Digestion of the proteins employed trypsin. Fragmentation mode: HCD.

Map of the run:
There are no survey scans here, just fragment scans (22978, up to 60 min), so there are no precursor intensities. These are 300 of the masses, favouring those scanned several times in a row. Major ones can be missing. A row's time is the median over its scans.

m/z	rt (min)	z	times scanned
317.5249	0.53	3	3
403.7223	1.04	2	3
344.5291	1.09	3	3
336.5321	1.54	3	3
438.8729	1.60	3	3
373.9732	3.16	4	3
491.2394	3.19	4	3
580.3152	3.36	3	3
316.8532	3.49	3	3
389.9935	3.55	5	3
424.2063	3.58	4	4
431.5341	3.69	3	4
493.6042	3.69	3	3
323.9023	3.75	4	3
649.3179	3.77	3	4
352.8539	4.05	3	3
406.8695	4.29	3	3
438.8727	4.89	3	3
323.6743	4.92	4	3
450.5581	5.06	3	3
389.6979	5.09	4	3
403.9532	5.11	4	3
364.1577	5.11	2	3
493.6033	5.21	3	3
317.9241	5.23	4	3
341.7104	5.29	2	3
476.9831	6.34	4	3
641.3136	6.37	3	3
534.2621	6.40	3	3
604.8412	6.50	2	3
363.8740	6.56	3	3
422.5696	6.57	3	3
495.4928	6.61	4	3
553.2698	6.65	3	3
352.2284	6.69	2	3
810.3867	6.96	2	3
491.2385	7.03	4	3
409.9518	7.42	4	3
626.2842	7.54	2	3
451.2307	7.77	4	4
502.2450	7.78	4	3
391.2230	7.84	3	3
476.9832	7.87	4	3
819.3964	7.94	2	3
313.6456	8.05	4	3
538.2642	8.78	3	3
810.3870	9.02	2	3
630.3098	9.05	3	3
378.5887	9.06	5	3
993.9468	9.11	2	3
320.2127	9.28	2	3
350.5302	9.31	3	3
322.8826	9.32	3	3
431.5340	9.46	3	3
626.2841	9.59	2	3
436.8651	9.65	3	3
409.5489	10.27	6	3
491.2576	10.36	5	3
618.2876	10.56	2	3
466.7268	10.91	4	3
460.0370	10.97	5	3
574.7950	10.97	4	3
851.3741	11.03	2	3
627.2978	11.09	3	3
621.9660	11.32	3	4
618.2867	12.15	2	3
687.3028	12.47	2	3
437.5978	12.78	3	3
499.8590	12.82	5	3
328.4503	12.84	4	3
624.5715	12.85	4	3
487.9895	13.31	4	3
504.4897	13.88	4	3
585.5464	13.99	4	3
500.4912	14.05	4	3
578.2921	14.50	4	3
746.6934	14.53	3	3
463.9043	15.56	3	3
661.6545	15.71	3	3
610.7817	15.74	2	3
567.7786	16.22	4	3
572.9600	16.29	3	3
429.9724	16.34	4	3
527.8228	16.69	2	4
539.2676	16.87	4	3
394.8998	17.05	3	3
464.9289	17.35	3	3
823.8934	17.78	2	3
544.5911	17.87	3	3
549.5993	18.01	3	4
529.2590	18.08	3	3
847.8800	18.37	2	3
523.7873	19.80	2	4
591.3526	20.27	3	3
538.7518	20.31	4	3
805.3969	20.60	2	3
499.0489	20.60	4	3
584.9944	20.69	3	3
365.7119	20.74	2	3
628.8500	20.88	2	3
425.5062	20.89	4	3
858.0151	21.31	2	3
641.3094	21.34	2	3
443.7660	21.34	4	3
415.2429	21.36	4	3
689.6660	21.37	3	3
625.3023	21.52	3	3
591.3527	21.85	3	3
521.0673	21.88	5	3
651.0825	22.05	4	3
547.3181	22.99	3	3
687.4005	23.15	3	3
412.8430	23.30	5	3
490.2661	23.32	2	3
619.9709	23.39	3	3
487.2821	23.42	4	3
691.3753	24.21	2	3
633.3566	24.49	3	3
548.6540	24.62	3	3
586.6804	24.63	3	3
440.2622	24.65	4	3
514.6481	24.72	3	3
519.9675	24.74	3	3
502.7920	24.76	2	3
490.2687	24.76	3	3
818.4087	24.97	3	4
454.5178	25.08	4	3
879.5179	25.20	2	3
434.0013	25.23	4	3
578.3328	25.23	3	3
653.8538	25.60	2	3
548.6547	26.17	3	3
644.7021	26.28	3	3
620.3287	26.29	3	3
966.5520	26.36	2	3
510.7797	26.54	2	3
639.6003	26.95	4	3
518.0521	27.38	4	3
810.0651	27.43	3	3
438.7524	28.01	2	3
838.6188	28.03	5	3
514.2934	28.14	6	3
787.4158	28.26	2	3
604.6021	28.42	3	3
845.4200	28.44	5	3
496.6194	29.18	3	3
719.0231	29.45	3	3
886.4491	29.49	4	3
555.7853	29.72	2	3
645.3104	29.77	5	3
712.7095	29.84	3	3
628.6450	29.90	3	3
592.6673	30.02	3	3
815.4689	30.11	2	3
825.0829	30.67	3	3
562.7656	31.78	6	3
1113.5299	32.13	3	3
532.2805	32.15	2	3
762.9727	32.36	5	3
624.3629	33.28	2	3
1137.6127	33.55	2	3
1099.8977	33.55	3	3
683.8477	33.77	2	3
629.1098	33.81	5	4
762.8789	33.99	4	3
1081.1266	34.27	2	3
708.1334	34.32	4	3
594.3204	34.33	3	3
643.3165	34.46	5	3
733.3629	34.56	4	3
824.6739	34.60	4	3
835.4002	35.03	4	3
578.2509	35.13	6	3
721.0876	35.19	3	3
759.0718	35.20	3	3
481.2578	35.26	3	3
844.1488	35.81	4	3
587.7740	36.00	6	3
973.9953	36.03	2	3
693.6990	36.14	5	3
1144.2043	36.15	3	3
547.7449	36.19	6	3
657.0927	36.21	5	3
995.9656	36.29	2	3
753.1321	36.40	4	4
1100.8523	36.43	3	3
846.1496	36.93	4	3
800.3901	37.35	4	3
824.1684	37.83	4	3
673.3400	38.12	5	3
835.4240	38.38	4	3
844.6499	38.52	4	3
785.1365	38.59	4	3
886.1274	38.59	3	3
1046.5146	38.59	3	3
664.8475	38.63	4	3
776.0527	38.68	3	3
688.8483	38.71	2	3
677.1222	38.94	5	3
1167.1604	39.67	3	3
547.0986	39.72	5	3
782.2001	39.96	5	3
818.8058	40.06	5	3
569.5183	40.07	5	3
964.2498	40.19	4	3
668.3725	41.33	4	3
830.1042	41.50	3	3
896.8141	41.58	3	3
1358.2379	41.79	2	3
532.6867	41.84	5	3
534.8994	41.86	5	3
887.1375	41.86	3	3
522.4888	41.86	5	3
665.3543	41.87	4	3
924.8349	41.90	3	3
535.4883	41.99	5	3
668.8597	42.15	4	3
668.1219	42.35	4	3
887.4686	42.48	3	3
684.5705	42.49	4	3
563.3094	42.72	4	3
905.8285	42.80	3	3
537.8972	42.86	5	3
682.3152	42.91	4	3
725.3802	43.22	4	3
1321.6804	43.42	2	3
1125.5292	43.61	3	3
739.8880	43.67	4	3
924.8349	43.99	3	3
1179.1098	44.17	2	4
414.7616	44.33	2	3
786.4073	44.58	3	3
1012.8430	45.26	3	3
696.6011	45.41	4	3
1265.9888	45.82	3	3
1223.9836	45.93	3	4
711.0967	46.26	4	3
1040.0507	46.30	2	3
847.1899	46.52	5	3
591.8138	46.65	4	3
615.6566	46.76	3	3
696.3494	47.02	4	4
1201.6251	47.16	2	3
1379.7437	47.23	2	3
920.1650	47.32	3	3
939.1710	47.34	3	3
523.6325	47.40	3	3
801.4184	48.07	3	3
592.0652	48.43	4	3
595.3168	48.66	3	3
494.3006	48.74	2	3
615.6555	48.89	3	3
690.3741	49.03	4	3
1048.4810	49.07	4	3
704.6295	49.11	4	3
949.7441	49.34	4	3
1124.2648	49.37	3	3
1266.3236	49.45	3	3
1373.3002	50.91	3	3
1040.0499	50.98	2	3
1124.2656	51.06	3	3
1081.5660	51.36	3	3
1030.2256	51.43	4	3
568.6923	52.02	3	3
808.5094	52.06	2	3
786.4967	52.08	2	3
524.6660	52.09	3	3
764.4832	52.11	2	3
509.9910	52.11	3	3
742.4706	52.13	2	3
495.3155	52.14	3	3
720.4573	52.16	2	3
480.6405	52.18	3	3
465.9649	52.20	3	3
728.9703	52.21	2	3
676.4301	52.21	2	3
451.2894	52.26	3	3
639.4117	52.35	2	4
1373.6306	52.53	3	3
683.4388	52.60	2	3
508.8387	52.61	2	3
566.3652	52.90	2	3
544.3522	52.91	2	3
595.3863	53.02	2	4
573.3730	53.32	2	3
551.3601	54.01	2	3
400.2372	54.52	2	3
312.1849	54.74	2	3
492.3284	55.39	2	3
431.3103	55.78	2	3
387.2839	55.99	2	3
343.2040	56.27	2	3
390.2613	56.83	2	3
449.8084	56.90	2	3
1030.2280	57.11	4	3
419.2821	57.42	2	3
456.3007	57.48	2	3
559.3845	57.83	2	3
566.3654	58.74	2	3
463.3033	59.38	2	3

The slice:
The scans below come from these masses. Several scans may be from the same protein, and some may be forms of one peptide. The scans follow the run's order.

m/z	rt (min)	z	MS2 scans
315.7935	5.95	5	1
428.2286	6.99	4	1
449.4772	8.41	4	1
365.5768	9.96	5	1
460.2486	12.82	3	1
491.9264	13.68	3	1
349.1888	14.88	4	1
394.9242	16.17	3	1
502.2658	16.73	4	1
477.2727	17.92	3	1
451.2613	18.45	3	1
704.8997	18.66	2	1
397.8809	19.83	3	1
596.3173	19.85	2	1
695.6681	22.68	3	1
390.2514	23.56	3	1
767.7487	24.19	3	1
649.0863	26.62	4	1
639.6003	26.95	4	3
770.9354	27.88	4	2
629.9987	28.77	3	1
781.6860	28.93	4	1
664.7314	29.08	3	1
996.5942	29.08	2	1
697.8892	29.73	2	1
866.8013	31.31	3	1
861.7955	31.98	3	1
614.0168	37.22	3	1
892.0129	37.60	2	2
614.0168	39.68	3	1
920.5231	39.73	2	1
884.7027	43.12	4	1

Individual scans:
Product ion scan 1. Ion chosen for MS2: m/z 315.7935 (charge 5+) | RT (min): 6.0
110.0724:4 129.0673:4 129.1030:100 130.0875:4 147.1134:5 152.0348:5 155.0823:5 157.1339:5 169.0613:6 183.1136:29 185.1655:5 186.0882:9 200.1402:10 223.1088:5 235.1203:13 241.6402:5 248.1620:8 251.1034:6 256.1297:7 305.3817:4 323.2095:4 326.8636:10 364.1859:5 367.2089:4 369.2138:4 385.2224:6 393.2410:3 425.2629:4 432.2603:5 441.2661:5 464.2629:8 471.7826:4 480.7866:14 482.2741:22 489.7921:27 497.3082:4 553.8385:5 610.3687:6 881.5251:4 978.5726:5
Possible peptides:
- GQVLAKPGTIKPHTK	99%
Peak identities: 129.10: y1-H2O | 489.79: y9 2+ | 482.27: y4 | 480.79: y9-H2O 2+ | 235.12: int PH | 326.86: y9 3+ | 200.14: int AK | 186.09: b2 | 464.26: y4-H2O | 248.16: y2 | 256.13: int PGT | 169.06: b2-NH3 | 610.37: y5 | 385.22: y3 | 441.27: y8 2+ | 553.84: y10 2+ | 155.08: int PG | 978.57: y9 | 241.64: y4 2+ | 432.26: y8-H2O 2+ | 147.11: y1 | 881.53: y8 | 497.31: int PGTIK | 130.09: y1-NH3 | 110.07: H immonium | 367.21: y3-H2O | 369.21: int PGTI | 393.24: y11 3+

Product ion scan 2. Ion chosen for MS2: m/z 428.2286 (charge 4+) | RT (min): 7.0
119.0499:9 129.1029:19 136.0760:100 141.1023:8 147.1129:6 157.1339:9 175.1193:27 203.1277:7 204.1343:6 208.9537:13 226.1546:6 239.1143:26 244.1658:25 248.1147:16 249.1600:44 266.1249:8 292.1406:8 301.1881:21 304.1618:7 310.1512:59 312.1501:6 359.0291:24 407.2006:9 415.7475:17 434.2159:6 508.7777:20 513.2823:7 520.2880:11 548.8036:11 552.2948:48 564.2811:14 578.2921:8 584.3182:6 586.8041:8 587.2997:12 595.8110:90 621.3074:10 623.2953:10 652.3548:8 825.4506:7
Possible peptides:
- HTAPLSSADREKLER	99%
Peak identities: 595.81: y10 2+ | 310.15: b3 | 552.29: y9 2+ | 175.12: y1 | 239.11: b2 | 508.78: y8 2+ | 415.75: y6 2+ | 587.30: y10-NH3 2+ | 520.29: b5 | 407.20: b4 | 586.80: y10-H2O 2+ | 292.14: b3-H2O | 652.35: y11 2+ | 304.16: y2

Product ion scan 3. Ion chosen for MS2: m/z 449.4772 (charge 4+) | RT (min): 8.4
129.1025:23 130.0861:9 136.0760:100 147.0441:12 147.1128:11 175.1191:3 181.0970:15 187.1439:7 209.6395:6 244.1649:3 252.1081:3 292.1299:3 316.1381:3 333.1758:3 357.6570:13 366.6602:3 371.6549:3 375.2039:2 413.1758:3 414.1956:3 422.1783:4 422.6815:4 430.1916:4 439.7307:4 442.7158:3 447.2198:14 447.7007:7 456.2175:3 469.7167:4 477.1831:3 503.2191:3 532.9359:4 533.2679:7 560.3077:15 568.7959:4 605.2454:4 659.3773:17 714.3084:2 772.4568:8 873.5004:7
Possible peptides:
- YQGGHNAGHTLVINGEK	99%
Peak identities: 136.08: Y immonium | 129.10: y1-H2O | 659.38: y6 | 560.31: y5 | 447.22: y4 | 147.11: y1 | 130.09: y1-NH3 | 772.46: y7 | 873.50: y8 | 430.19: y4-NH3 | 292.13: b2 | 333.18: y3 | 252.11: int HN | 503.22: b10-H2O 2+ | 414.20: int INGE

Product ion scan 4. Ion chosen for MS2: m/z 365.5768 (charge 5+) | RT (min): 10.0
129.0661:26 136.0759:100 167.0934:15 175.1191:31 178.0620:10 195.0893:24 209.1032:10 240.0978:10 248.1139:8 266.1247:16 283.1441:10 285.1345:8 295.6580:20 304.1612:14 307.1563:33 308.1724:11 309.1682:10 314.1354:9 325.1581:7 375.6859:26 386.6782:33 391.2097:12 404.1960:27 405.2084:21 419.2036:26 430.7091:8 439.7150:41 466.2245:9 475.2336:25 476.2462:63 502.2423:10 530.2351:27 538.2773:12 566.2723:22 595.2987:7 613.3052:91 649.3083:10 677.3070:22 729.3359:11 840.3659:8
Possible peptides:
- EQGLHFYAAGHHATER	99%
Peak identities: 136.08: Y immonium | 613.31: y5 | 476.25: y4 | 439.72: y8 2+ | 307.16: y5 2+ | 175.12: y1 | 404.20: y7 2+ | 129.07: int AG | 375.69: y6 2+ | 475.23: y9 2+ | 195.09: int GH | 405.21: y3 | 266.12: int AGH | 167.09: int GH-CO | 304.16: y2 | 308.17: int GLH | 240.10: b2-H2O | 209.10: int HA | 466.22: y12 3+ | 430.71: y8-H2O 2+ | 285.13: int HF | 595.30: y5-H2O

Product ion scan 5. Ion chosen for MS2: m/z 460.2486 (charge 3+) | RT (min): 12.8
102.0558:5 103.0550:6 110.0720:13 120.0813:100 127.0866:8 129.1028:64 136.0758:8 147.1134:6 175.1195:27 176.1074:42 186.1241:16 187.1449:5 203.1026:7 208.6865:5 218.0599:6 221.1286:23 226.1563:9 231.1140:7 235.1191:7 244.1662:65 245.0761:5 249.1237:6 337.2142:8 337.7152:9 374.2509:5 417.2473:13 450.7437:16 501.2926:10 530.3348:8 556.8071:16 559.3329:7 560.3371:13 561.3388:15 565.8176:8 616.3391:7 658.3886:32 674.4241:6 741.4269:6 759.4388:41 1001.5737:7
Possible peptides:
- FTEGGKTGAIIER	99%
Peak identities: 120.08: F immonium | 759.44: y7 | 658.39: y6 | 175.12: y1 | 221.13: a2 | 556.81: y11-H2O 2+ | 186.12: int GK | 417.25: y3 | 501.29: y10 2+ | 530.33: y4 | 565.82: y11 2+ | 1001.57: y10 | 231.11: b2-H2O | 616.34: y12 2+ | 249.12: b2 | 741.43: y7-H2O | 102.06: E immonium

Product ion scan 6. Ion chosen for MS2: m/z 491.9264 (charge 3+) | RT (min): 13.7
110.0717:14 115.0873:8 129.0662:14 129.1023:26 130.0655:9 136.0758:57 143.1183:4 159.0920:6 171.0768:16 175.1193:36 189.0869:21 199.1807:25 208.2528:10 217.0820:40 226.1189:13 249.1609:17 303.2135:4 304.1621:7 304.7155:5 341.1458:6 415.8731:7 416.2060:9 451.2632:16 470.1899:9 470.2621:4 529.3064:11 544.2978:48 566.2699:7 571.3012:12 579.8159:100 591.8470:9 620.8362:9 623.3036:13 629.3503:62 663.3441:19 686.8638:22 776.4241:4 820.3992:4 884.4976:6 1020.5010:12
Possible peptides:
- TDVAGEAEKLRER	99%
Peak identities: 579.82: y10 2+ | 629.35: y11 2+ | 544.30: y9 2+ | 217.08: b2 | 175.12: y1 | 686.86: y12 2+ | 189.09: a2 | 451.26: y7 2+ | 129.07: int AG | 571.30: y10-NH3 2+ | 620.84: y11-NH3 2+ | 304.16: y2 | 884.50: y7-NH3

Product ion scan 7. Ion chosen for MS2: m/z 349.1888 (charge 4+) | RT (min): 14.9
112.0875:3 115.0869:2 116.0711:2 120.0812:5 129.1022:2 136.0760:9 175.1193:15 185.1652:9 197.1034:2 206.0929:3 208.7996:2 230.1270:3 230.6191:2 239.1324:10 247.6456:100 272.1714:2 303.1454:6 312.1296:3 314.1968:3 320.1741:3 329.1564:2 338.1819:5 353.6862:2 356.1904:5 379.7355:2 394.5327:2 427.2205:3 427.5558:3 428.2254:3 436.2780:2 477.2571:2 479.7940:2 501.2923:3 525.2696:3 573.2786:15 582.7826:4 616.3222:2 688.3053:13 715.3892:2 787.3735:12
Possible peptides:
- LVDGRFPDYRR	99%
Peak identities: 247.65: y3 2+ | 175.12: y1 | 239.13: y3-NH3 2+ | 185.17: a2 | 136.08: Y immonium | 356.19: y8 3+ | 120.08: F immonium | 582.78: y9-NH3 2+ | 525.27: y8-NH3 2+ | 427.56: y10 3+ | 320.17: int YR | 314.20: y2-NH3 | 428.23: int VDGR | 112.09: R-NH3 immonium | 427.22: y6 2+ | 477.26: y3-NH3 | 353.69: y5 2+ | 394.53: y9 3+ | 329.16: int DGR

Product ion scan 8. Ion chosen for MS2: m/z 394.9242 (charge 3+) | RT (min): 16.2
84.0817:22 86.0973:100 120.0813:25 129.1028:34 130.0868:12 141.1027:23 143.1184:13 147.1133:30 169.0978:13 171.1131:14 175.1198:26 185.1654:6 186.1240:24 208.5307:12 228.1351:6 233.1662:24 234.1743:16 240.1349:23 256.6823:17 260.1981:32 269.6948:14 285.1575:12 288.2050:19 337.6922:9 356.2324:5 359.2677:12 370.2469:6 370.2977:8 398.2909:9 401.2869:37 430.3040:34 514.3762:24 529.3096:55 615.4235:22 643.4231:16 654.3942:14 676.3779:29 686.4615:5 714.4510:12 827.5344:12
Possible peptides:
- [Carbamidomethyl]-VAKLAGGVAVIK	65%
- VAK[Carbamidomethyl]LAGGVAVIK	5%
Peak identities for the first candidate: 86.10: L/I immonium | 129.10: a1 | 430.30: y4 | 260.20: y2 | 147.11: y1 | 84.08: K-NH3 immonium | 643.42: y7 | 654.39: b7 | 130.09: y1-NH3 | 285.16: int AGGV | 359.27: y3 | 714.45: y8 | 827.53: y9 | 370.25: int KLAG | 228.14: b2 | 356.23: b3

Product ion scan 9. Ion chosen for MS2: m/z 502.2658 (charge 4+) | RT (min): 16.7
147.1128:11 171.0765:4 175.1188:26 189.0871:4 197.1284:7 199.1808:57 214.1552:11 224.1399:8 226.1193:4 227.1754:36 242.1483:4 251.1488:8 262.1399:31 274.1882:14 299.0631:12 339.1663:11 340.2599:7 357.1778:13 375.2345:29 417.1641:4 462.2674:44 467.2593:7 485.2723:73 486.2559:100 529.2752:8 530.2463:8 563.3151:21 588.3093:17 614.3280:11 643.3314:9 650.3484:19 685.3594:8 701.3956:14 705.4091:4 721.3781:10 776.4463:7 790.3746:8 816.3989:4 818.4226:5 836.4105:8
Possible peptides:
- ILILHADHEQN[Deamidated]ASTSTVR	85%
Peak identities: 199.18: a2 | 462.27: y4 | 227.18: b2 | 375.23: y3 | 175.12: y1 | 563.32: y5 | 650.35: y6 | 274.19: y2 | 721.38: y7 | 643.33: b11 2+ | 836.41: y8 | 251.15: int LH | 340.26: b3 | 171.08: int ST-H2O | 189.09: int ST | 816.40: b15 2+

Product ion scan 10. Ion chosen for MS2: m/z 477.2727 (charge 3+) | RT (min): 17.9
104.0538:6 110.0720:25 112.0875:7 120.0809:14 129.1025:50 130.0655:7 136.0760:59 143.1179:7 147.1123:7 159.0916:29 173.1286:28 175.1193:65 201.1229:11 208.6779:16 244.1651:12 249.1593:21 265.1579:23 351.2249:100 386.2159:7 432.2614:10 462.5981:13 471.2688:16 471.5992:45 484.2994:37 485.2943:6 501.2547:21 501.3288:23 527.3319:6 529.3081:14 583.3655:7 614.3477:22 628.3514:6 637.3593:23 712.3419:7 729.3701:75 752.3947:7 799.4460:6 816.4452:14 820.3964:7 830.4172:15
Possible peptides:
- RTGWLDTVAVRR	99%
Peak identities: 351.22: y6 2+ | 729.37: b6 | 175.12: y1 | 471.60: prec-NH3 3+ | 484.30: y4-NH3 | 159.09: W immonium | 173.13: int TV-CO | 501.33: y4 | 637.36: y11 2+ | 614.35: b5 | 501.25: b4 | 471.27: prec-H2O 3+ | 830.42: b7 | 201.12: int TV | 712.34: b6-NH3 | 112.09: R-NH3 immonium | 583.37: y5-NH3 | 628.35: b11 2+ | 799.45: y7-NH3

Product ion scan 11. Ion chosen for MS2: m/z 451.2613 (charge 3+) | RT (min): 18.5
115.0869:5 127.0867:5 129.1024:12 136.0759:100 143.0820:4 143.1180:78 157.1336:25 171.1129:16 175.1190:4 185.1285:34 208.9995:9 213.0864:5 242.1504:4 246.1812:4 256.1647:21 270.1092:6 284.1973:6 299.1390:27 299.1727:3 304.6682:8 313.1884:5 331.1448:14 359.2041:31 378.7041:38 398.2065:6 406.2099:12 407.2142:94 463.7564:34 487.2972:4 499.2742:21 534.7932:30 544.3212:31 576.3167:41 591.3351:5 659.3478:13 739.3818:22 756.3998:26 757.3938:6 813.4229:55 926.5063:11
Possible peptides:
- GIIAALGPDGKPSR	99%
Peak identities: 407.21: y8 2+ | 143.12: a2 | 813.42: y8 | 378.70: y7 2+ | 463.76: y9 2+ | 185.13: int IA | 359.20: y3 | 544.32: y5 | 534.79: y11 2+ | 756.40: y7 | 157.13: int IA-CO | 499.27: y10 2+ | 256.16: int IAA | 171.11: b2 | 659.35: y6 | 926.51: y9 | 398.21: y8-H2O 2+ | 284.20: b3 | 270.11: int GPD | 115.09: int AA-CO | 591.34: y12 2+ | 313.19: int KPS | 213.09: int PD | 143.08: int AA | 175.12: y1 | 487.30: y4 | 242.15: int ALG

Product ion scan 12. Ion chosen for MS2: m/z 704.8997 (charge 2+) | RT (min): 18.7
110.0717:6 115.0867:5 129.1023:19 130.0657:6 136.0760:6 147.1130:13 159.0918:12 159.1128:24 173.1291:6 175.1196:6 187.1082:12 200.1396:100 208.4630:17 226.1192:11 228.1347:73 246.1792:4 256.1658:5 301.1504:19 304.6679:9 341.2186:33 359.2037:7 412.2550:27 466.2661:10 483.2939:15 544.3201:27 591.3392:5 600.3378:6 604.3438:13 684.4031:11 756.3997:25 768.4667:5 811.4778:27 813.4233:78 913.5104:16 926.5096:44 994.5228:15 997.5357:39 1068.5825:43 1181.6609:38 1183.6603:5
Against scan 11, the neutral mass is about 57.02 Da heavier. The peaks in common include scan 11's y1, y3, y5, y7, y8, y9 and y12 2+. Shifted by that mass: scan 11's b2 to 228.13, b3 to 341.22.
Possible peptides:
- [Carbamidomethyl]-GIIAALGPDGKPSR	55%
Peak identities: 200.14: a2 | 813.42: y8 | 228.13: b2 | 926.51: y9 | 1068.58: y11 | 997.54: y10 | 1181.66: y12 | 341.22: b3 | 544.32: y5 | 412.26: b4 | 756.40: y7 | 301.15: int DGK | 483.29: b5 | 359.20: y3 | 175.12: y1 | 256.17: int IAA | 591.34: y12 2+

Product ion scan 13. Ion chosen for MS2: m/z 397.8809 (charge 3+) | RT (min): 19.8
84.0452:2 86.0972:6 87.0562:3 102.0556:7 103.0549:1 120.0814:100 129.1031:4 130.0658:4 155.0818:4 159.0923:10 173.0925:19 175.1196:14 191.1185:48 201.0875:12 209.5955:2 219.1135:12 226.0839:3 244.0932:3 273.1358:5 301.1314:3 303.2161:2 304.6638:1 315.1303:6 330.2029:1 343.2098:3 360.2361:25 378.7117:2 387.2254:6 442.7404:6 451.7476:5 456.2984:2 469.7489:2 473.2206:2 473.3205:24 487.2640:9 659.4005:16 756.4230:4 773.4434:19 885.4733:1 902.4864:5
Possible peptides:
- AFAENWLGKR	99%
Peak identities: 120.08: F immonium | 191.12: a2 | 360.24: y3 | 473.32: y4 | 773.44: y6 | 173.09: int AE-CO | 659.40: y5 | 175.12: y1 | 201.09: int AE | 219.11: b2 | 159.09: W immonium | 487.26: y8 2+ | 102.06: E immonium | 442.74: y7-H2O 2+ | 387.23: y6 2+ | 86.10: L/I immonium | 315.13: int AEN | 273.14: int NW-CO | 451.75: y7 2+ | 902.49: y7 | 756.42: y6-NH3 | 87.06: N immonium | 343.21: y3-NH3 | 301.13: int NW | 244.09: int EN | 226.08: int EN-H2O | 84.05: E-H2O immonium | 303.22: y2 | 378.71: y6-NH3 2+ | 456.30: y4-NH3 | 330.20: y5 2+

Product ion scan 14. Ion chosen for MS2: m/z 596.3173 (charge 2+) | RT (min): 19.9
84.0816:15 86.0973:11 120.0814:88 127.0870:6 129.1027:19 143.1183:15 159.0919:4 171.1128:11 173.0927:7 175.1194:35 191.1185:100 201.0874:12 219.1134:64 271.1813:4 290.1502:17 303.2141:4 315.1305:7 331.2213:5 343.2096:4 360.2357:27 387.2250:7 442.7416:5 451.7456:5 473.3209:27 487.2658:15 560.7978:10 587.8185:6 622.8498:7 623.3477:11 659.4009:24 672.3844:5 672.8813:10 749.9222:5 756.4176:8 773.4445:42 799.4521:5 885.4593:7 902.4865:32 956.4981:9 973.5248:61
The same neutral mass as scan 13, at another charge and at about the same time. Shared peaks include that scan's y3, y4, y5, y6, y6 2+, y7, y7 2+ and y8 2+.
Possible peptides:
- AFAENWLGKR	99%
Peak identities: 191.12: a2 | 120.08: F immonium | 219.11: b2 | 973.52: y8 | 773.44: y6 | 175.12: y1 | 902.49: y7 | 473.32: y4 | 360.24: y3 | 659.40: y5 | 290.15: b3 | 487.27: y8 2+ | 143.12: int LG-CO | 84.08: K-NH3 immonium | 201.09: int AE | 86.10: L/I immonium | 171.11: int LG | 560.80: y9 2+ | 956.50: y8-NH3 | 756.42: y6-NH3 | 173.09: int AE-CO | 315.13: int AEN | 387.23: y6 2+ | 885.46: y7-NH3 | 451.75: y7 2+ | 442.74: y7-H2O 2+ | 303.21: y2 | 343.21: y3-NH3 | 159.09: W immonium

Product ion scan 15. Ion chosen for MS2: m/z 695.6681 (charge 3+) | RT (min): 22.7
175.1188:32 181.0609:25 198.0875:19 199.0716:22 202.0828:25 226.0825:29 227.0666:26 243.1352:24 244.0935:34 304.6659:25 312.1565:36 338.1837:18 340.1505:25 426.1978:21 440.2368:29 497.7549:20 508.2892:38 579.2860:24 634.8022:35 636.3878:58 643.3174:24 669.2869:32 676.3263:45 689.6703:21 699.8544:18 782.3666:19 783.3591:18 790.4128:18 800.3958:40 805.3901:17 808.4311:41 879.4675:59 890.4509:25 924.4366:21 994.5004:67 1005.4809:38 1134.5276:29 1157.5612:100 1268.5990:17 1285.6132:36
Possible peptides:
- QDIESNLQYDAGDKGIYR	99%
Peak identities: 1157.56: y10 | 994.50: y9 | 879.47: y8 | 636.39: y5 | 808.43: y7 | 800.40: y14 2+ | 508.29: y4 | 1285.61: y11 | 634.80: y11-NH3 2+ | 244.09: b2 | 175.12: y1 | 669.29: b6-H2O | 440.24: y8 2+ | 226.08: b2-H2O | 227.07: b2-NH3 | 340.15: b3-NH3 | 202.08: int SN | 643.32: y11 2+ | 579.29: y10 2+ | 243.14: int IE | 689.67: prec-H2O 3+ | 497.75: y9 2+ | 782.37: b7-H2O | 790.41: y7-H2O | 699.85: y12 2+ | 338.18: y2 | 783.36: b7-NH3 | 1268.60: y11-NH3

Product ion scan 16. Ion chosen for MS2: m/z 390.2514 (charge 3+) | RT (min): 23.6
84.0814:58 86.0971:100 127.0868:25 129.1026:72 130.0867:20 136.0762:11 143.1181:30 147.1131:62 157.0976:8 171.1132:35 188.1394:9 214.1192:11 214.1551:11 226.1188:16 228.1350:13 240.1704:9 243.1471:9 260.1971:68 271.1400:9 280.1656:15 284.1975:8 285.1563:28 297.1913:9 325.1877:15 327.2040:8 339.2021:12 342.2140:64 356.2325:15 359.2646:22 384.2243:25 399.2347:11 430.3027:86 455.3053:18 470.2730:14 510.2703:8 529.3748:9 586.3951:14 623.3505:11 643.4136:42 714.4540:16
Possible peptides:
- VAK[Carbamyl]LAGGVAVIK	60%
- [Carbamyl]-VAKLAGGVAVIK	30%
Peak identities for the first candidate: 86.10: L/I immonium | 430.30: y4 | 129.10: y1-H2O | 260.20: y2 | 342.21: b3 | 147.11: y1 | 84.08: K-NH3 immonium | 643.41: y7 | 171.11: b2 | 143.12: a2 | 285.16: int AGGV | 359.26: y3 | 130.09: y1-NH3 | 714.45: y8 | 356.23: int AK[Carbamyl]L | 325.19: b3-NH3 | 586.40: y6 | 228.14: int GVA | 623.35: b7-NH3 | 214.12: int GGV | 243.15: int AK[Carbamyl] | 529.37: y5 | 327.20: int GVAV | 157.10: int GV | 284.20: int AVI

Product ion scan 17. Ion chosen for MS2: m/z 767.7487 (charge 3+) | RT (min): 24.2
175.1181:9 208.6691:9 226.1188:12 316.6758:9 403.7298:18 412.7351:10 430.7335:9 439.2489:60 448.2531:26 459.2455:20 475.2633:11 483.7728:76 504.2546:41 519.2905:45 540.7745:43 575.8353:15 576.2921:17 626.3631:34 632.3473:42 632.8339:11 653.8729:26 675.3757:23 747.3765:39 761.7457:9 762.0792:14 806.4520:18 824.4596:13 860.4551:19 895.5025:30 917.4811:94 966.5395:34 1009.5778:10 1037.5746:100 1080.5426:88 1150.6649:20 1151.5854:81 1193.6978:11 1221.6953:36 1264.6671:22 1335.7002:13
Possible peptides:
- RIINEPTAAALAYGLDKGTGNR	99%
Peak identities: 1037.57: b10 | 917.48: y9 | 1080.54: y10 | 1151.59: y11 | 483.77: b9 2+ | 439.25: b8-H2O 2+ | 519.29: b10 2+ | 540.77: y10 2+ | 632.35: y6 | 504.25: y5 | 747.38: y7 | 1221.70: b12 | 966.54: b9 | 626.36: b5 | 895.50: b8 | 448.25: b8 2+ | 1264.67: y12 | 1150.66: b11 | 459.25: y9 2+ | 860.46: y8 | 403.73: b7-H2O 2+ | 806.45: b7-H2O | 576.29: y11 2+ | 575.84: b11 2+ | 762.08: prec-NH3 3+ | 1335.70: y13 | 824.46: b7 | 632.83: y12 2+ | 1193.70: a12 | 475.26: b9-NH3 2+ | 412.74: b7 2+ | 1009.58: a10 | 761.75: prec-H2O 3+ | 316.68: y6 2+ | 175.12: y1 | 430.73: y8 2+

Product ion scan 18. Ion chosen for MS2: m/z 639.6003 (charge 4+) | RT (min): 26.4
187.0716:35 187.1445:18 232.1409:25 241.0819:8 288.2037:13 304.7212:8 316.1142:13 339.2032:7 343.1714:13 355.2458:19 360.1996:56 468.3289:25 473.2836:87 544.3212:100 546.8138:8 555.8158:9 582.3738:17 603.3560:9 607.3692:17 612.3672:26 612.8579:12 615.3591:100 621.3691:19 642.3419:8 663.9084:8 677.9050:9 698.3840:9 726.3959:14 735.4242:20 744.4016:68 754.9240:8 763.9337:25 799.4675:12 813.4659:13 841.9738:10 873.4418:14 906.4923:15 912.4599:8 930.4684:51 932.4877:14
Possible peptides:
- RVVINKDTTTIIDGVGEEAAIQGR	99%
Peak identities: 544.32: y5 | 615.36: y6 | 473.28: y4 | 744.40: y7 | 360.20: y3 | 930.47: y9 | 187.07: int GE | 612.37: b11-H2O 2+ | 468.33: b4 | 763.93: b14 2+ | 232.14: y2 | 735.42: b13 2+ | 621.37: b11 2+ | 355.25: b3 | 582.37: b5 | 906.49: b17 2+ | 873.44: y8 | 726.40: y7-H2O | 343.17: y3-NH3 | 316.11: int GEE | 813.47: b15 2+ | 612.86: b11-NH3 2+ | 841.97: b16 2+ | 555.82: b10-H2O 2+ | 677.91: b12 2+ | 912.46: y9-H2O | 754.92: b14-H2O 2+

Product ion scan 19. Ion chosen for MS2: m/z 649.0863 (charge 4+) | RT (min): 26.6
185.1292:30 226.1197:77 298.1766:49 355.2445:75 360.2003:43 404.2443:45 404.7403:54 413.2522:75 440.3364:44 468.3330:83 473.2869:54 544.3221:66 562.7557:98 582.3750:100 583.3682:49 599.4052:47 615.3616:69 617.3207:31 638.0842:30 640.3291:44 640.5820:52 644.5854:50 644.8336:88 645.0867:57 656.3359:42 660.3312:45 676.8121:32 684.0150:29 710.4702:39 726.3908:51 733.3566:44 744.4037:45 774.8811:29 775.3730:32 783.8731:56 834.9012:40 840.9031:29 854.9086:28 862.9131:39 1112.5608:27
Against scan 18, this peptide measures about 37.94 Da heavier. The peaks in common include that scan's b3, b4, b5, y3, y4, y5, y6 and y7.
Possible peptides:
- RVVINKDTTTIIDGVGEEAAIQGR with a calcium ion in place of two protons (+37.947 Da) (unlocalised)	90%
Peak identities: 582.38: b5 | 562.76: y11 2+ | 644.83: prec-NH3 4+ | 468.33: b4 | 413.25: b7 2+ | 355.24: b3 | 615.36: y6 | 544.32: y5 | 645.09: prec-NH3 4+ isotope | 783.87: y15 2+ | 404.74: b7-NH3 2+ | 473.29: y4 | 726.39: y7-H2O | 644.59: prec-H2O 4+ | 660.33: b18 3+ | 404.24: b7-H2O 2+ | 744.40: y7 | 440.34: a4 | 733.36: y14 2+ | 360.20: y3 | 710.47: b6 | 676.81: y13 2+ | 775.37: y15-NH3 2+ | 617.32: b17 3+ | 185.13: int AI | 774.88: y15-H2O 2+ | 684.02: b19 3+

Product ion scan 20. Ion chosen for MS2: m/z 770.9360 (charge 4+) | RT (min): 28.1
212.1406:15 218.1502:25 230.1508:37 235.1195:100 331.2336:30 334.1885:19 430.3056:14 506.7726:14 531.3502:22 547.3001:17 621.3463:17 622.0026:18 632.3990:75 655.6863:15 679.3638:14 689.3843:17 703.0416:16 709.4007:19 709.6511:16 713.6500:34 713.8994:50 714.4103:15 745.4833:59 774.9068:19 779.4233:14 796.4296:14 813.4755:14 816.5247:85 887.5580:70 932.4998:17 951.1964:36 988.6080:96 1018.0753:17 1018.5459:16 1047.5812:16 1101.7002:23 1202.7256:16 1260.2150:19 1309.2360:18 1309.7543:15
Possible peptides:
- TKPHVNVGTIGHVDHGKTTLTAAITTVLAK	99%
Peak identities: 235.12: int PH | 988.61: y10 | 816.52: y8 | 632.40: y6 | 887.56: y9 | 745.48: y7 | 713.90: y28 4+ isotope | 230.15: b2 | 951.20: y28 3+ | 713.65: y28 4+ | 331.23: y3 | 218.15: y2 | 1101.70: y11 | 531.35: y5 | 334.19: int PHV | 1309.24: y26 2+ | 547.30: int PHVNV | 689.38: y27 4+ | 621.35: b12 2+ | 1047.58: b10 | 1202.73: y12 | 212.14: b2-H2O | 813.48: y16 2+ | 779.42: b23 3+ | 430.31: y4

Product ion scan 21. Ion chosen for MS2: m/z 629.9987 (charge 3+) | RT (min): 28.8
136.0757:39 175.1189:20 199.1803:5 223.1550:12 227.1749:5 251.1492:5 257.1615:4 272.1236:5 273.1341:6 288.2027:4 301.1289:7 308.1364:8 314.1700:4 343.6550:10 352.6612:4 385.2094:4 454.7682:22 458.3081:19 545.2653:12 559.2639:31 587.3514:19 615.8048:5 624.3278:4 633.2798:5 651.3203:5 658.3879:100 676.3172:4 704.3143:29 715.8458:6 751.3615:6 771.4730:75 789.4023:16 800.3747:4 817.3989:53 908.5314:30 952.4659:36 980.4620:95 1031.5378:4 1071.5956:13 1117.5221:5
Possible peptides:
- RSC[Carbamidomethyl]QTALYHIAEALVR	99%
Peak identities: 658.39: y6 | 980.46: b8 | 771.47: y7 | 817.40: b7 | 136.08: Y immonium | 952.47: a8 | 559.26: b9 2+ | 908.53: y8 | 704.31: b6 | 454.77: y8 2+ | 175.12: y1 | 458.31: y4 | 587.35: y5 | 789.40: a7 | 1071.60: y9 | 223.16: int HI-CO | 343.66: b6-H2O 2+ | 308.14: b5-H2O 2+ | 301.13: int YH | 273.13: int YH-CO | 715.85: b12 2+ | 751.36: b13 2+ | 651.32: b11 2+ | 633.28: b5 | 251.15: int HI | 1117.52: b9 | 615.80: b10 2+ | 272.12: int AEA | 257.16: y2-NH3 | 352.66: b6 2+ | 676.32: a6 | 800.37: b7-NH3 | 624.33: prec-NH3 3+ | 385.21: int IAEA | 314.17: int IAE

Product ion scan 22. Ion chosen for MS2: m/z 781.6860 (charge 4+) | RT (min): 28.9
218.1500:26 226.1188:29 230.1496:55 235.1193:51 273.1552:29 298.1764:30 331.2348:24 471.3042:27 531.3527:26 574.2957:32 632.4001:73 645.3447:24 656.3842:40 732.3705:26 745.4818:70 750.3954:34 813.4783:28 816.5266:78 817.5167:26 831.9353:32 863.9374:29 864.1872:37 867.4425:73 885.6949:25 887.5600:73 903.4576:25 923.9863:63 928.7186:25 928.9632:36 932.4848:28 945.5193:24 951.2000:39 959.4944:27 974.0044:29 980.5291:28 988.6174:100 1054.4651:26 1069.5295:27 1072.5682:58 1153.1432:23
Possible peptides: not identified

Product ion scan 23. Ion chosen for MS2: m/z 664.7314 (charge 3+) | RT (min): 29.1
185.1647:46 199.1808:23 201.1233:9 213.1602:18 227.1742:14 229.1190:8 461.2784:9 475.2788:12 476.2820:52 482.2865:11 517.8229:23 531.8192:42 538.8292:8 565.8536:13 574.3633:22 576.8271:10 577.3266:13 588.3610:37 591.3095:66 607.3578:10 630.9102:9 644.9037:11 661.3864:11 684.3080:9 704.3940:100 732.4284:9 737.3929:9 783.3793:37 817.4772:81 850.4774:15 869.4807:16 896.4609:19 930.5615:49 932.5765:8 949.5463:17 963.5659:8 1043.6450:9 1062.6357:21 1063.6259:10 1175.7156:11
Possible peptides:
- LVEHKKDVIILLDSITR	99%
Peak identities: 704.39: y6 | 817.48: y7 | 591.31: y5 | 476.28: y4 | 930.56: y8 | 185.16: a2 | 531.82: b9 2+ | 588.36: b10 2+ | 199.18: int II-CO | 1062.64: b9 | 213.16: b2 | 949.55: b8 | 850.48: b7 | 227.17: int II | 475.28: b8 2+ | 644.90: b11 2+ | 1175.72: b10 | 607.36: b5 | 201.12: int SI | 1043.65: y9 | 229.12: int VE

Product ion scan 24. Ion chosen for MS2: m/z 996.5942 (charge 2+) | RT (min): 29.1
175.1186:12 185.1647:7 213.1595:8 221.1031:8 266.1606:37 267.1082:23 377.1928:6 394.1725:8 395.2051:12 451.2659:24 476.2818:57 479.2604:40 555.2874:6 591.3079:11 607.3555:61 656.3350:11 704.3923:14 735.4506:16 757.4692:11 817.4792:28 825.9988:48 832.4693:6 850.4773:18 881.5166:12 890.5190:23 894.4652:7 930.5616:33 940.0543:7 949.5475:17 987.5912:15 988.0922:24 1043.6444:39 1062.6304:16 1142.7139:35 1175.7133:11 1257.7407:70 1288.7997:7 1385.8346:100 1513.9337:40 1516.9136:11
Same neutral mass as scan 23, in a different charge state and at about the same time. Recurring here: that scan's b9, b10, y4, y5, y6, y7, y8 and y9.
Possible peptides:
- LVEHKKDVIILLDSITR	99%
Peak identities: 1385.83: y12 | 1257.74: y11 | 607.36: b5 | 476.28: y4 | 826.00: y14 2+ | 1513.93: y13 | 479.26: b4 | 1043.64: y9 | 266.16: int HK | 1142.71: y10 | 930.56: y8 | 817.48: y7 | 451.27: a4 | 988.09: prec-H2O 2+ isotope | 267.11: int EH | 890.52: y15 2+ | 850.48: b7 | 949.55: b8 | 1062.63: b9 | 735.45: b6 | 987.59: prec-H2O 2+ | 704.39: y6 | 175.12: y1 | 395.21: int EHK | 881.52: y15-H2O 2+ | 1175.71: b10 | 757.47: y13 2+ | 1516.91: b13 | 591.31: y5 | 213.16: b2 | 185.16: a2 | 940.05: y16 2+ | 1288.80: b11 | 377.19: int EHK-H2O | 832.47: b7-H2O

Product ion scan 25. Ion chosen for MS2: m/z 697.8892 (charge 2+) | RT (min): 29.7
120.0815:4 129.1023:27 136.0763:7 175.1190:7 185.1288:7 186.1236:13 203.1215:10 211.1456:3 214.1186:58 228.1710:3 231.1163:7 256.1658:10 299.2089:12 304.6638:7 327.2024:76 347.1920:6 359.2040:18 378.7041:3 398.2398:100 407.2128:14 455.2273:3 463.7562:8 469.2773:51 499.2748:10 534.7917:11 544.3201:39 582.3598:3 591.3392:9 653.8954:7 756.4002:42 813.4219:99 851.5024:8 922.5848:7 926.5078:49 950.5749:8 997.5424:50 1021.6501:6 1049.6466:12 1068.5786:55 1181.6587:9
Relative to scan 11, this peptide measures about 43.00 Da heavier. Recurring here: that scan's y7 2+, y8, y8 2+, y9, y9 2+, y10 2+, y11 2+ and y12 2+. Moved by the same mass: that scan's b2 to 214.12, b3 to 327.20.
Possible peptides:
- [Carbamyl]-GIIAALGPDGKPSR	85%
Peak identities: 398.24: b4 | 813.42: y8 | 327.20: b3 | 214.12: b2 | 1068.58: y11 | 469.28: b5 | 997.54: y10 | 926.51: y9 | 756.40: y7 | 544.32: y5 | 359.20: y3 | 407.21: y8 2+ | 186.12: a2 | 299.21: a3 | 534.79: y11 2+ | 499.27: y10 2+ | 256.17: int IAA | 1181.66: y12 | 591.34: y12 2+ | 463.76: y9 2+ | 185.13: int IA | 175.12: y1 | 582.36: b6 | 378.70: y7 2+

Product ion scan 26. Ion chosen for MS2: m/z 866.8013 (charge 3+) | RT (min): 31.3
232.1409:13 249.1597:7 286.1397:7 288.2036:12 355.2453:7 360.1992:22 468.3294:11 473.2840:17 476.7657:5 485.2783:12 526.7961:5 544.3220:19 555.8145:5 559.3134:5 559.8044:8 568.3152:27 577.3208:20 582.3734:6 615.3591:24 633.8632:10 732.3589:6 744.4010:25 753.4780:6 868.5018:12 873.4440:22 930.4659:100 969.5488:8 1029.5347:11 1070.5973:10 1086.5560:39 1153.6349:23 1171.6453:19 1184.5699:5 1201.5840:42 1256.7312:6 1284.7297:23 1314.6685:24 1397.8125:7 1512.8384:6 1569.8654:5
Against scan 18, the neutral mass is about 43.01 Da heavier. Recurring here: scan 18's y2, y3, y4, y5, y6, y7, y8 and y9.
Possible peptides:
- RVVINK[Carbamyl]DTTTIIDGVGEEAAIQGR	90%
Peak identities: 930.47: y9 | 1201.58: y12 | 1086.56: y11 | 744.40: y7 | 1314.67: y13 | 615.36: y6 | 1153.63: b10-H2O | 1284.73: b11 | 873.44: y8 | 360.20: y3 | 577.32: b10-H2O 2+ | 544.32: y5 | 1171.65: b10 | 473.28: y4 | 232.14: y2 | 485.28: b8 2+ | 868.50: b7 | 468.33: b4 | 1029.53: y10 | 633.86: b11-H2O 2+ | 1070.60: b9 | 969.55: b8 | 355.25: b3 | 286.14: int IDG | 1397.81: b12 | 1512.84: b13 | 753.48: b6 | 1256.73: a11 | 582.37: b5 | 476.77: b8-NH3 2+ | 526.80: b9-H2O 2+ | 1569.87: b14

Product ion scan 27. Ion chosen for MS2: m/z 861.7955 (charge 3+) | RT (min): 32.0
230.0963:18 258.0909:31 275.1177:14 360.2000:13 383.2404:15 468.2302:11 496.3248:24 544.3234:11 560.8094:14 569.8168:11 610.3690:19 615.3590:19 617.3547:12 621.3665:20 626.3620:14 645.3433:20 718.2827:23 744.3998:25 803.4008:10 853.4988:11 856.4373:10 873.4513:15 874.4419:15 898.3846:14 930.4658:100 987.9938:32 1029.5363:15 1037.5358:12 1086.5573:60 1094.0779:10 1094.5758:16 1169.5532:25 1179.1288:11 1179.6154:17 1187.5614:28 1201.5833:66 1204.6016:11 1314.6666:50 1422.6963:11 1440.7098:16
Compared with scan 18, the neutral mass is about 27.99 Da heavier. Recurring here: that scan's y3, y5, y6, y7, y8 and y9. Shifted by that mass: that scan's b3 to 383.24, b4 to 496.32, b5 to 610.37.
Possible peptides:
- [Formyl]-RVVINKDTTTIIDGVGEEAAIQGR	85%
Peak identities: 930.47: y9 | 1201.58: y12 | 1086.56: y11 | 1314.67: y13 | 744.40: y7 | 496.32: b4 | 610.37: b5 | 615.36: y6 | 873.45: y8 | 383.24: b3 | 1029.54: y10 | 626.36: b11-H2O 2+ | 360.20: y3 | 853.50: b7 | 544.32: y5 | 569.82: b10-H2O 2+

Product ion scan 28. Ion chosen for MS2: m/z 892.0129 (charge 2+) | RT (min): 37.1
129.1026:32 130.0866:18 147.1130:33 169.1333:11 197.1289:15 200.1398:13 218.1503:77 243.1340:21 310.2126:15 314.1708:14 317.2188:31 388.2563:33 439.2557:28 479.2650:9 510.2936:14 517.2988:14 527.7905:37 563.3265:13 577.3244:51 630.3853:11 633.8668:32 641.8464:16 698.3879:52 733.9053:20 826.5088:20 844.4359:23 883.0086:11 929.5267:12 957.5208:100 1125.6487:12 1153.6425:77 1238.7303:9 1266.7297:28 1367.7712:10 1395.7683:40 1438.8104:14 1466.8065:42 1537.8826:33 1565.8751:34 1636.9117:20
Possible peptides:
- ISNIREMLPVLEAVAK	99%
Peak identities: 957.52: b8 | 218.15: y2 | 1153.64: b10 | 698.39: b12 2+ | 577.32: b10 2+ | 1466.81: b13 | 1395.77: b12 | 527.79: b9 2+ | 1565.88: b14 | 1537.88: a14 | 147.11: y1 | 388.26: y4 | 129.10: y1-H2O | 633.87: b11 2+ | 317.22: y3 | 1266.73: b11 | 439.26: int PVLE | 844.44: b7 | 243.13: int LE | 733.91: b13 2+ | 826.51: y8 | 1636.91: b15 | 130.09: y1-NH3 | 310.21: int LPV | 197.13: int PV | 314.17: int LEA | 517.30: y5 | 510.29: int PVLEA | 1438.81: a13 | 200.14: y2-H2O | 929.53: a8 | 1125.65: a10 | 883.01: prec-H2O 2+ | 169.13: int PV-CO | 630.39: y6 | 1367.77: a12 | 1238.73: a11 | 479.27: b8 2+

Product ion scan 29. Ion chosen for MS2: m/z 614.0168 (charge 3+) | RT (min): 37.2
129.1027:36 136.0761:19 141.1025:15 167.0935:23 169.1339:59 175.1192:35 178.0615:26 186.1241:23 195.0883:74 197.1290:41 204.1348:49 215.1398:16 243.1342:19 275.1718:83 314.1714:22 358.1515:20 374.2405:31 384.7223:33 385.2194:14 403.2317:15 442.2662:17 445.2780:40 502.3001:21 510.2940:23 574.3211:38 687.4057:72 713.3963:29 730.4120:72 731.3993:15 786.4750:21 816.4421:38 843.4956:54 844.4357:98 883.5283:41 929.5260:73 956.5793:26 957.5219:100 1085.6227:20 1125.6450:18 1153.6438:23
Possible peptides: no peptide assigned

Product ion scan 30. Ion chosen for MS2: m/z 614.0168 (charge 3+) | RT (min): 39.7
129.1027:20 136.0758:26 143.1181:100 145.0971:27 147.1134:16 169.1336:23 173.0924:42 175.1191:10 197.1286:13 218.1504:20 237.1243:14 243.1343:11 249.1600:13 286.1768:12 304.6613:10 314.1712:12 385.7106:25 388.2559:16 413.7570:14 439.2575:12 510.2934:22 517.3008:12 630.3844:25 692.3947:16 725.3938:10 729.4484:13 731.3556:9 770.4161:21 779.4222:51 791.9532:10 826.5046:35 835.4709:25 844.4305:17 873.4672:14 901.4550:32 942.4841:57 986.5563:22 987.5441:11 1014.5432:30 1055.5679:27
Relative to scan 28, the neutral mass is about 57.02 Da heavier. Recurring here: scan 28's y1, y2, y4, y5, y6 and y8. Moved by the same mass: scan 28's b7 to 901.46, b8 to 1014.54.
Possible peptides:
- [Carbamidomethyl]-ISNIREMLPVLEAVAK	85%
Peak identities: 143.12: a1 | 826.50: y8 | 901.46: b7 | 1014.54: b8 | 630.38: y6 | 835.47: y15 2+ | 385.71: b6 2+ | 169.13: int PV-CO | 510.29: int PVLEA | 770.42: b6 | 218.15: y2 | 129.10: y1-H2O | 388.26: y4 | 147.11: y1 | 413.76: y8 2+ | 873.47: a7 | 729.45: y7 | 197.13: int PV | 439.26: int PVLE | 314.17: int LEA | 517.30: y5 | 243.13: int LE | 791.95: y14 2+

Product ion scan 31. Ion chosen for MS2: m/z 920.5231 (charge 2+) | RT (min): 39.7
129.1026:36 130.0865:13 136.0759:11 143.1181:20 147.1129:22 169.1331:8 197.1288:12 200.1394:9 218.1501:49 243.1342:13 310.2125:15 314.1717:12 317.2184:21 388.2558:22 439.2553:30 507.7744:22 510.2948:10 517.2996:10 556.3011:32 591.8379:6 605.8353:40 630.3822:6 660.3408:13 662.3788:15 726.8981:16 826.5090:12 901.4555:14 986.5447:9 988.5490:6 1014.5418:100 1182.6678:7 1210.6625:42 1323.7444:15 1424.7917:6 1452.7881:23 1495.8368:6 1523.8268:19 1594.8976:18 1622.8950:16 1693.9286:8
Possible peptides:
- ISNIRE[Carbamidomethyl]MLPVLEAVAK	30%
- ISNIREM[Carbamidomethyl]LPVLEAVAK	15%
- [Carbamidomethyl]-ISNIREMLPVLEAVAK	15%
Peak identities for the first candidate: 1014.54: b8 | 218.15: y2 | 1210.66: b10 | 605.84: b10 2+ | 129.10: y1-H2O | 556.30: b9 2+ | 439.26: int PVLE | 1452.79: b12 | 388.26: y4 | 507.77: b8 2+ | 147.11: y1 | 317.22: y3 | 1523.83: b13 | 1594.90: a14 | 1622.90: b14 | 726.90: b12 2+ | 310.21: int LPV | 662.38: b11 2+ | 1323.74: b11 | 901.46: b7 | 243.13: int LE | 130.09: y1-NH3 | 197.13: int PV | 314.17: int LEA | 826.51: y8 | 517.30: y5 | 510.29: int PVLEA | 986.54: a8 | 200.14: y2-H2O | 169.13: int PV-CO | 1693.93: b15 | 1182.67: a10 | 630.38: y6 | 1424.79: a12 | 1495.84: a13

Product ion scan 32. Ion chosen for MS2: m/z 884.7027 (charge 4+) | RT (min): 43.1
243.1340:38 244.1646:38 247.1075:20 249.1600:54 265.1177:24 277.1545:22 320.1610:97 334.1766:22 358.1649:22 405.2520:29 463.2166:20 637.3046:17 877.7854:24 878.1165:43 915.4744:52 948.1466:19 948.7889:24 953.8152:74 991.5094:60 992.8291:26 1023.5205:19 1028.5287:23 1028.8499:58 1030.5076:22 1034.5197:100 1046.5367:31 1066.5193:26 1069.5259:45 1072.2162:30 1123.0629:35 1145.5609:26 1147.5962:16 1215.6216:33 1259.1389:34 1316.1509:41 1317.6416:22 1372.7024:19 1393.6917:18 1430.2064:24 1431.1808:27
Possible peptides:
- VGYIELDLNSGKILESFRPEERFPMMSTFK selected as M+2	90%
Peak identities: 1034.52: y26 3+ | 320.16: b3 | 953.82: y24 3+ | 991.51: y25 3+ | 915.47: y23 3+ | 878.12: y22 3+ isotope | 1316.15: y22 2+ | 243.13: int IE | 1123.06: y18 2+ | 1259.14: y21 2+ | 1215.62: y20 2+ | 1072.22: y27 3+ | 1066.52: y17 2+ | 1430.21: y24 2+ | 877.79: y22 3+ | 277.15: y2-NH3 | 334.18: int GYI | 463.22: int GYIE | 1372.70: y23 2+ | 637.30: y10 2+

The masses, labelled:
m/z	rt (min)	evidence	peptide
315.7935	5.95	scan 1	GQVLAKPGTIKPHTK
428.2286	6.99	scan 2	HTAPLSSADREKLER
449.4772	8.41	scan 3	YQGGHNAGHTLVINGEK
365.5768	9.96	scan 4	EQGLHFYAAGHHATER
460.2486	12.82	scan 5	FTEGGKTGAIIER
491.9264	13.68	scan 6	TDVAGEAEKLRER
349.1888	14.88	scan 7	LVDGRFPDYRR
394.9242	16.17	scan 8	[Carbamidomethyl]-VAKLAGGVAVIK (uncertain)
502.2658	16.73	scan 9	ILILHADHEQN[Deamidated]ASTSTVR
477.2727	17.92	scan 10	RTGWLDTVAVRR
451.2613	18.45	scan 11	GIIAALGPDGKPSR
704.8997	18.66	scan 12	[Carbamidomethyl]-GIIAALGPDGKPSR (uncertain)
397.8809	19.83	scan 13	AFAENWLGKR
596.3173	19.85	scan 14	AFAENWLGKR
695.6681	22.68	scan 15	QDIESNLQYDAGDKGIYR
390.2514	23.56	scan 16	VAK[Carbamyl]LAGGVAVIK (site uncertain)
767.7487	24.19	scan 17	RIINEPTAAALAYGLDKGTGNR
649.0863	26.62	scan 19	RVVINKDTTTIIDGVGEEAAIQGR plus a calcium ion in place of two protons (+37.947 Da), site not determined
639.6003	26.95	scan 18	RVVINKDTTTIIDGVGEEAAIQGR
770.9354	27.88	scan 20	TKPHVNVGTIGHVDHGKTTLTAAITTVLAK
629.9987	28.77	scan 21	RSC[Carbamidomethyl]QTALYHIAEALVR
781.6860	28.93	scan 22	unassigned
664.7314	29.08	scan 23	LVEHKKDVIILLDSITR
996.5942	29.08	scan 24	LVEHKKDVIILLDSITR
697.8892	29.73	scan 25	[Carbamyl]-GIIAALGPDGKPSR
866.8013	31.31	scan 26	RVVINK[Carbamyl]DTTTIIDGVGEEAAIQGR
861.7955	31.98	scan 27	[Formyl]-RVVINKDTTTIIDGVGEEAAIQGR
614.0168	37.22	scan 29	unassigned
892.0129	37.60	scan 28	ISNIREMLPVLEAVAK
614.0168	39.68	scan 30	[Carbamidomethyl]-ISNIREMLPVLEAVAK
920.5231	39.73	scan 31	ISNIRE[Carbamidomethyl]MLPVLEAVAK (only a guess)
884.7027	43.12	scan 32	VGYIELDLNSGKILESFRPEERFPMMSTFK selected as M+2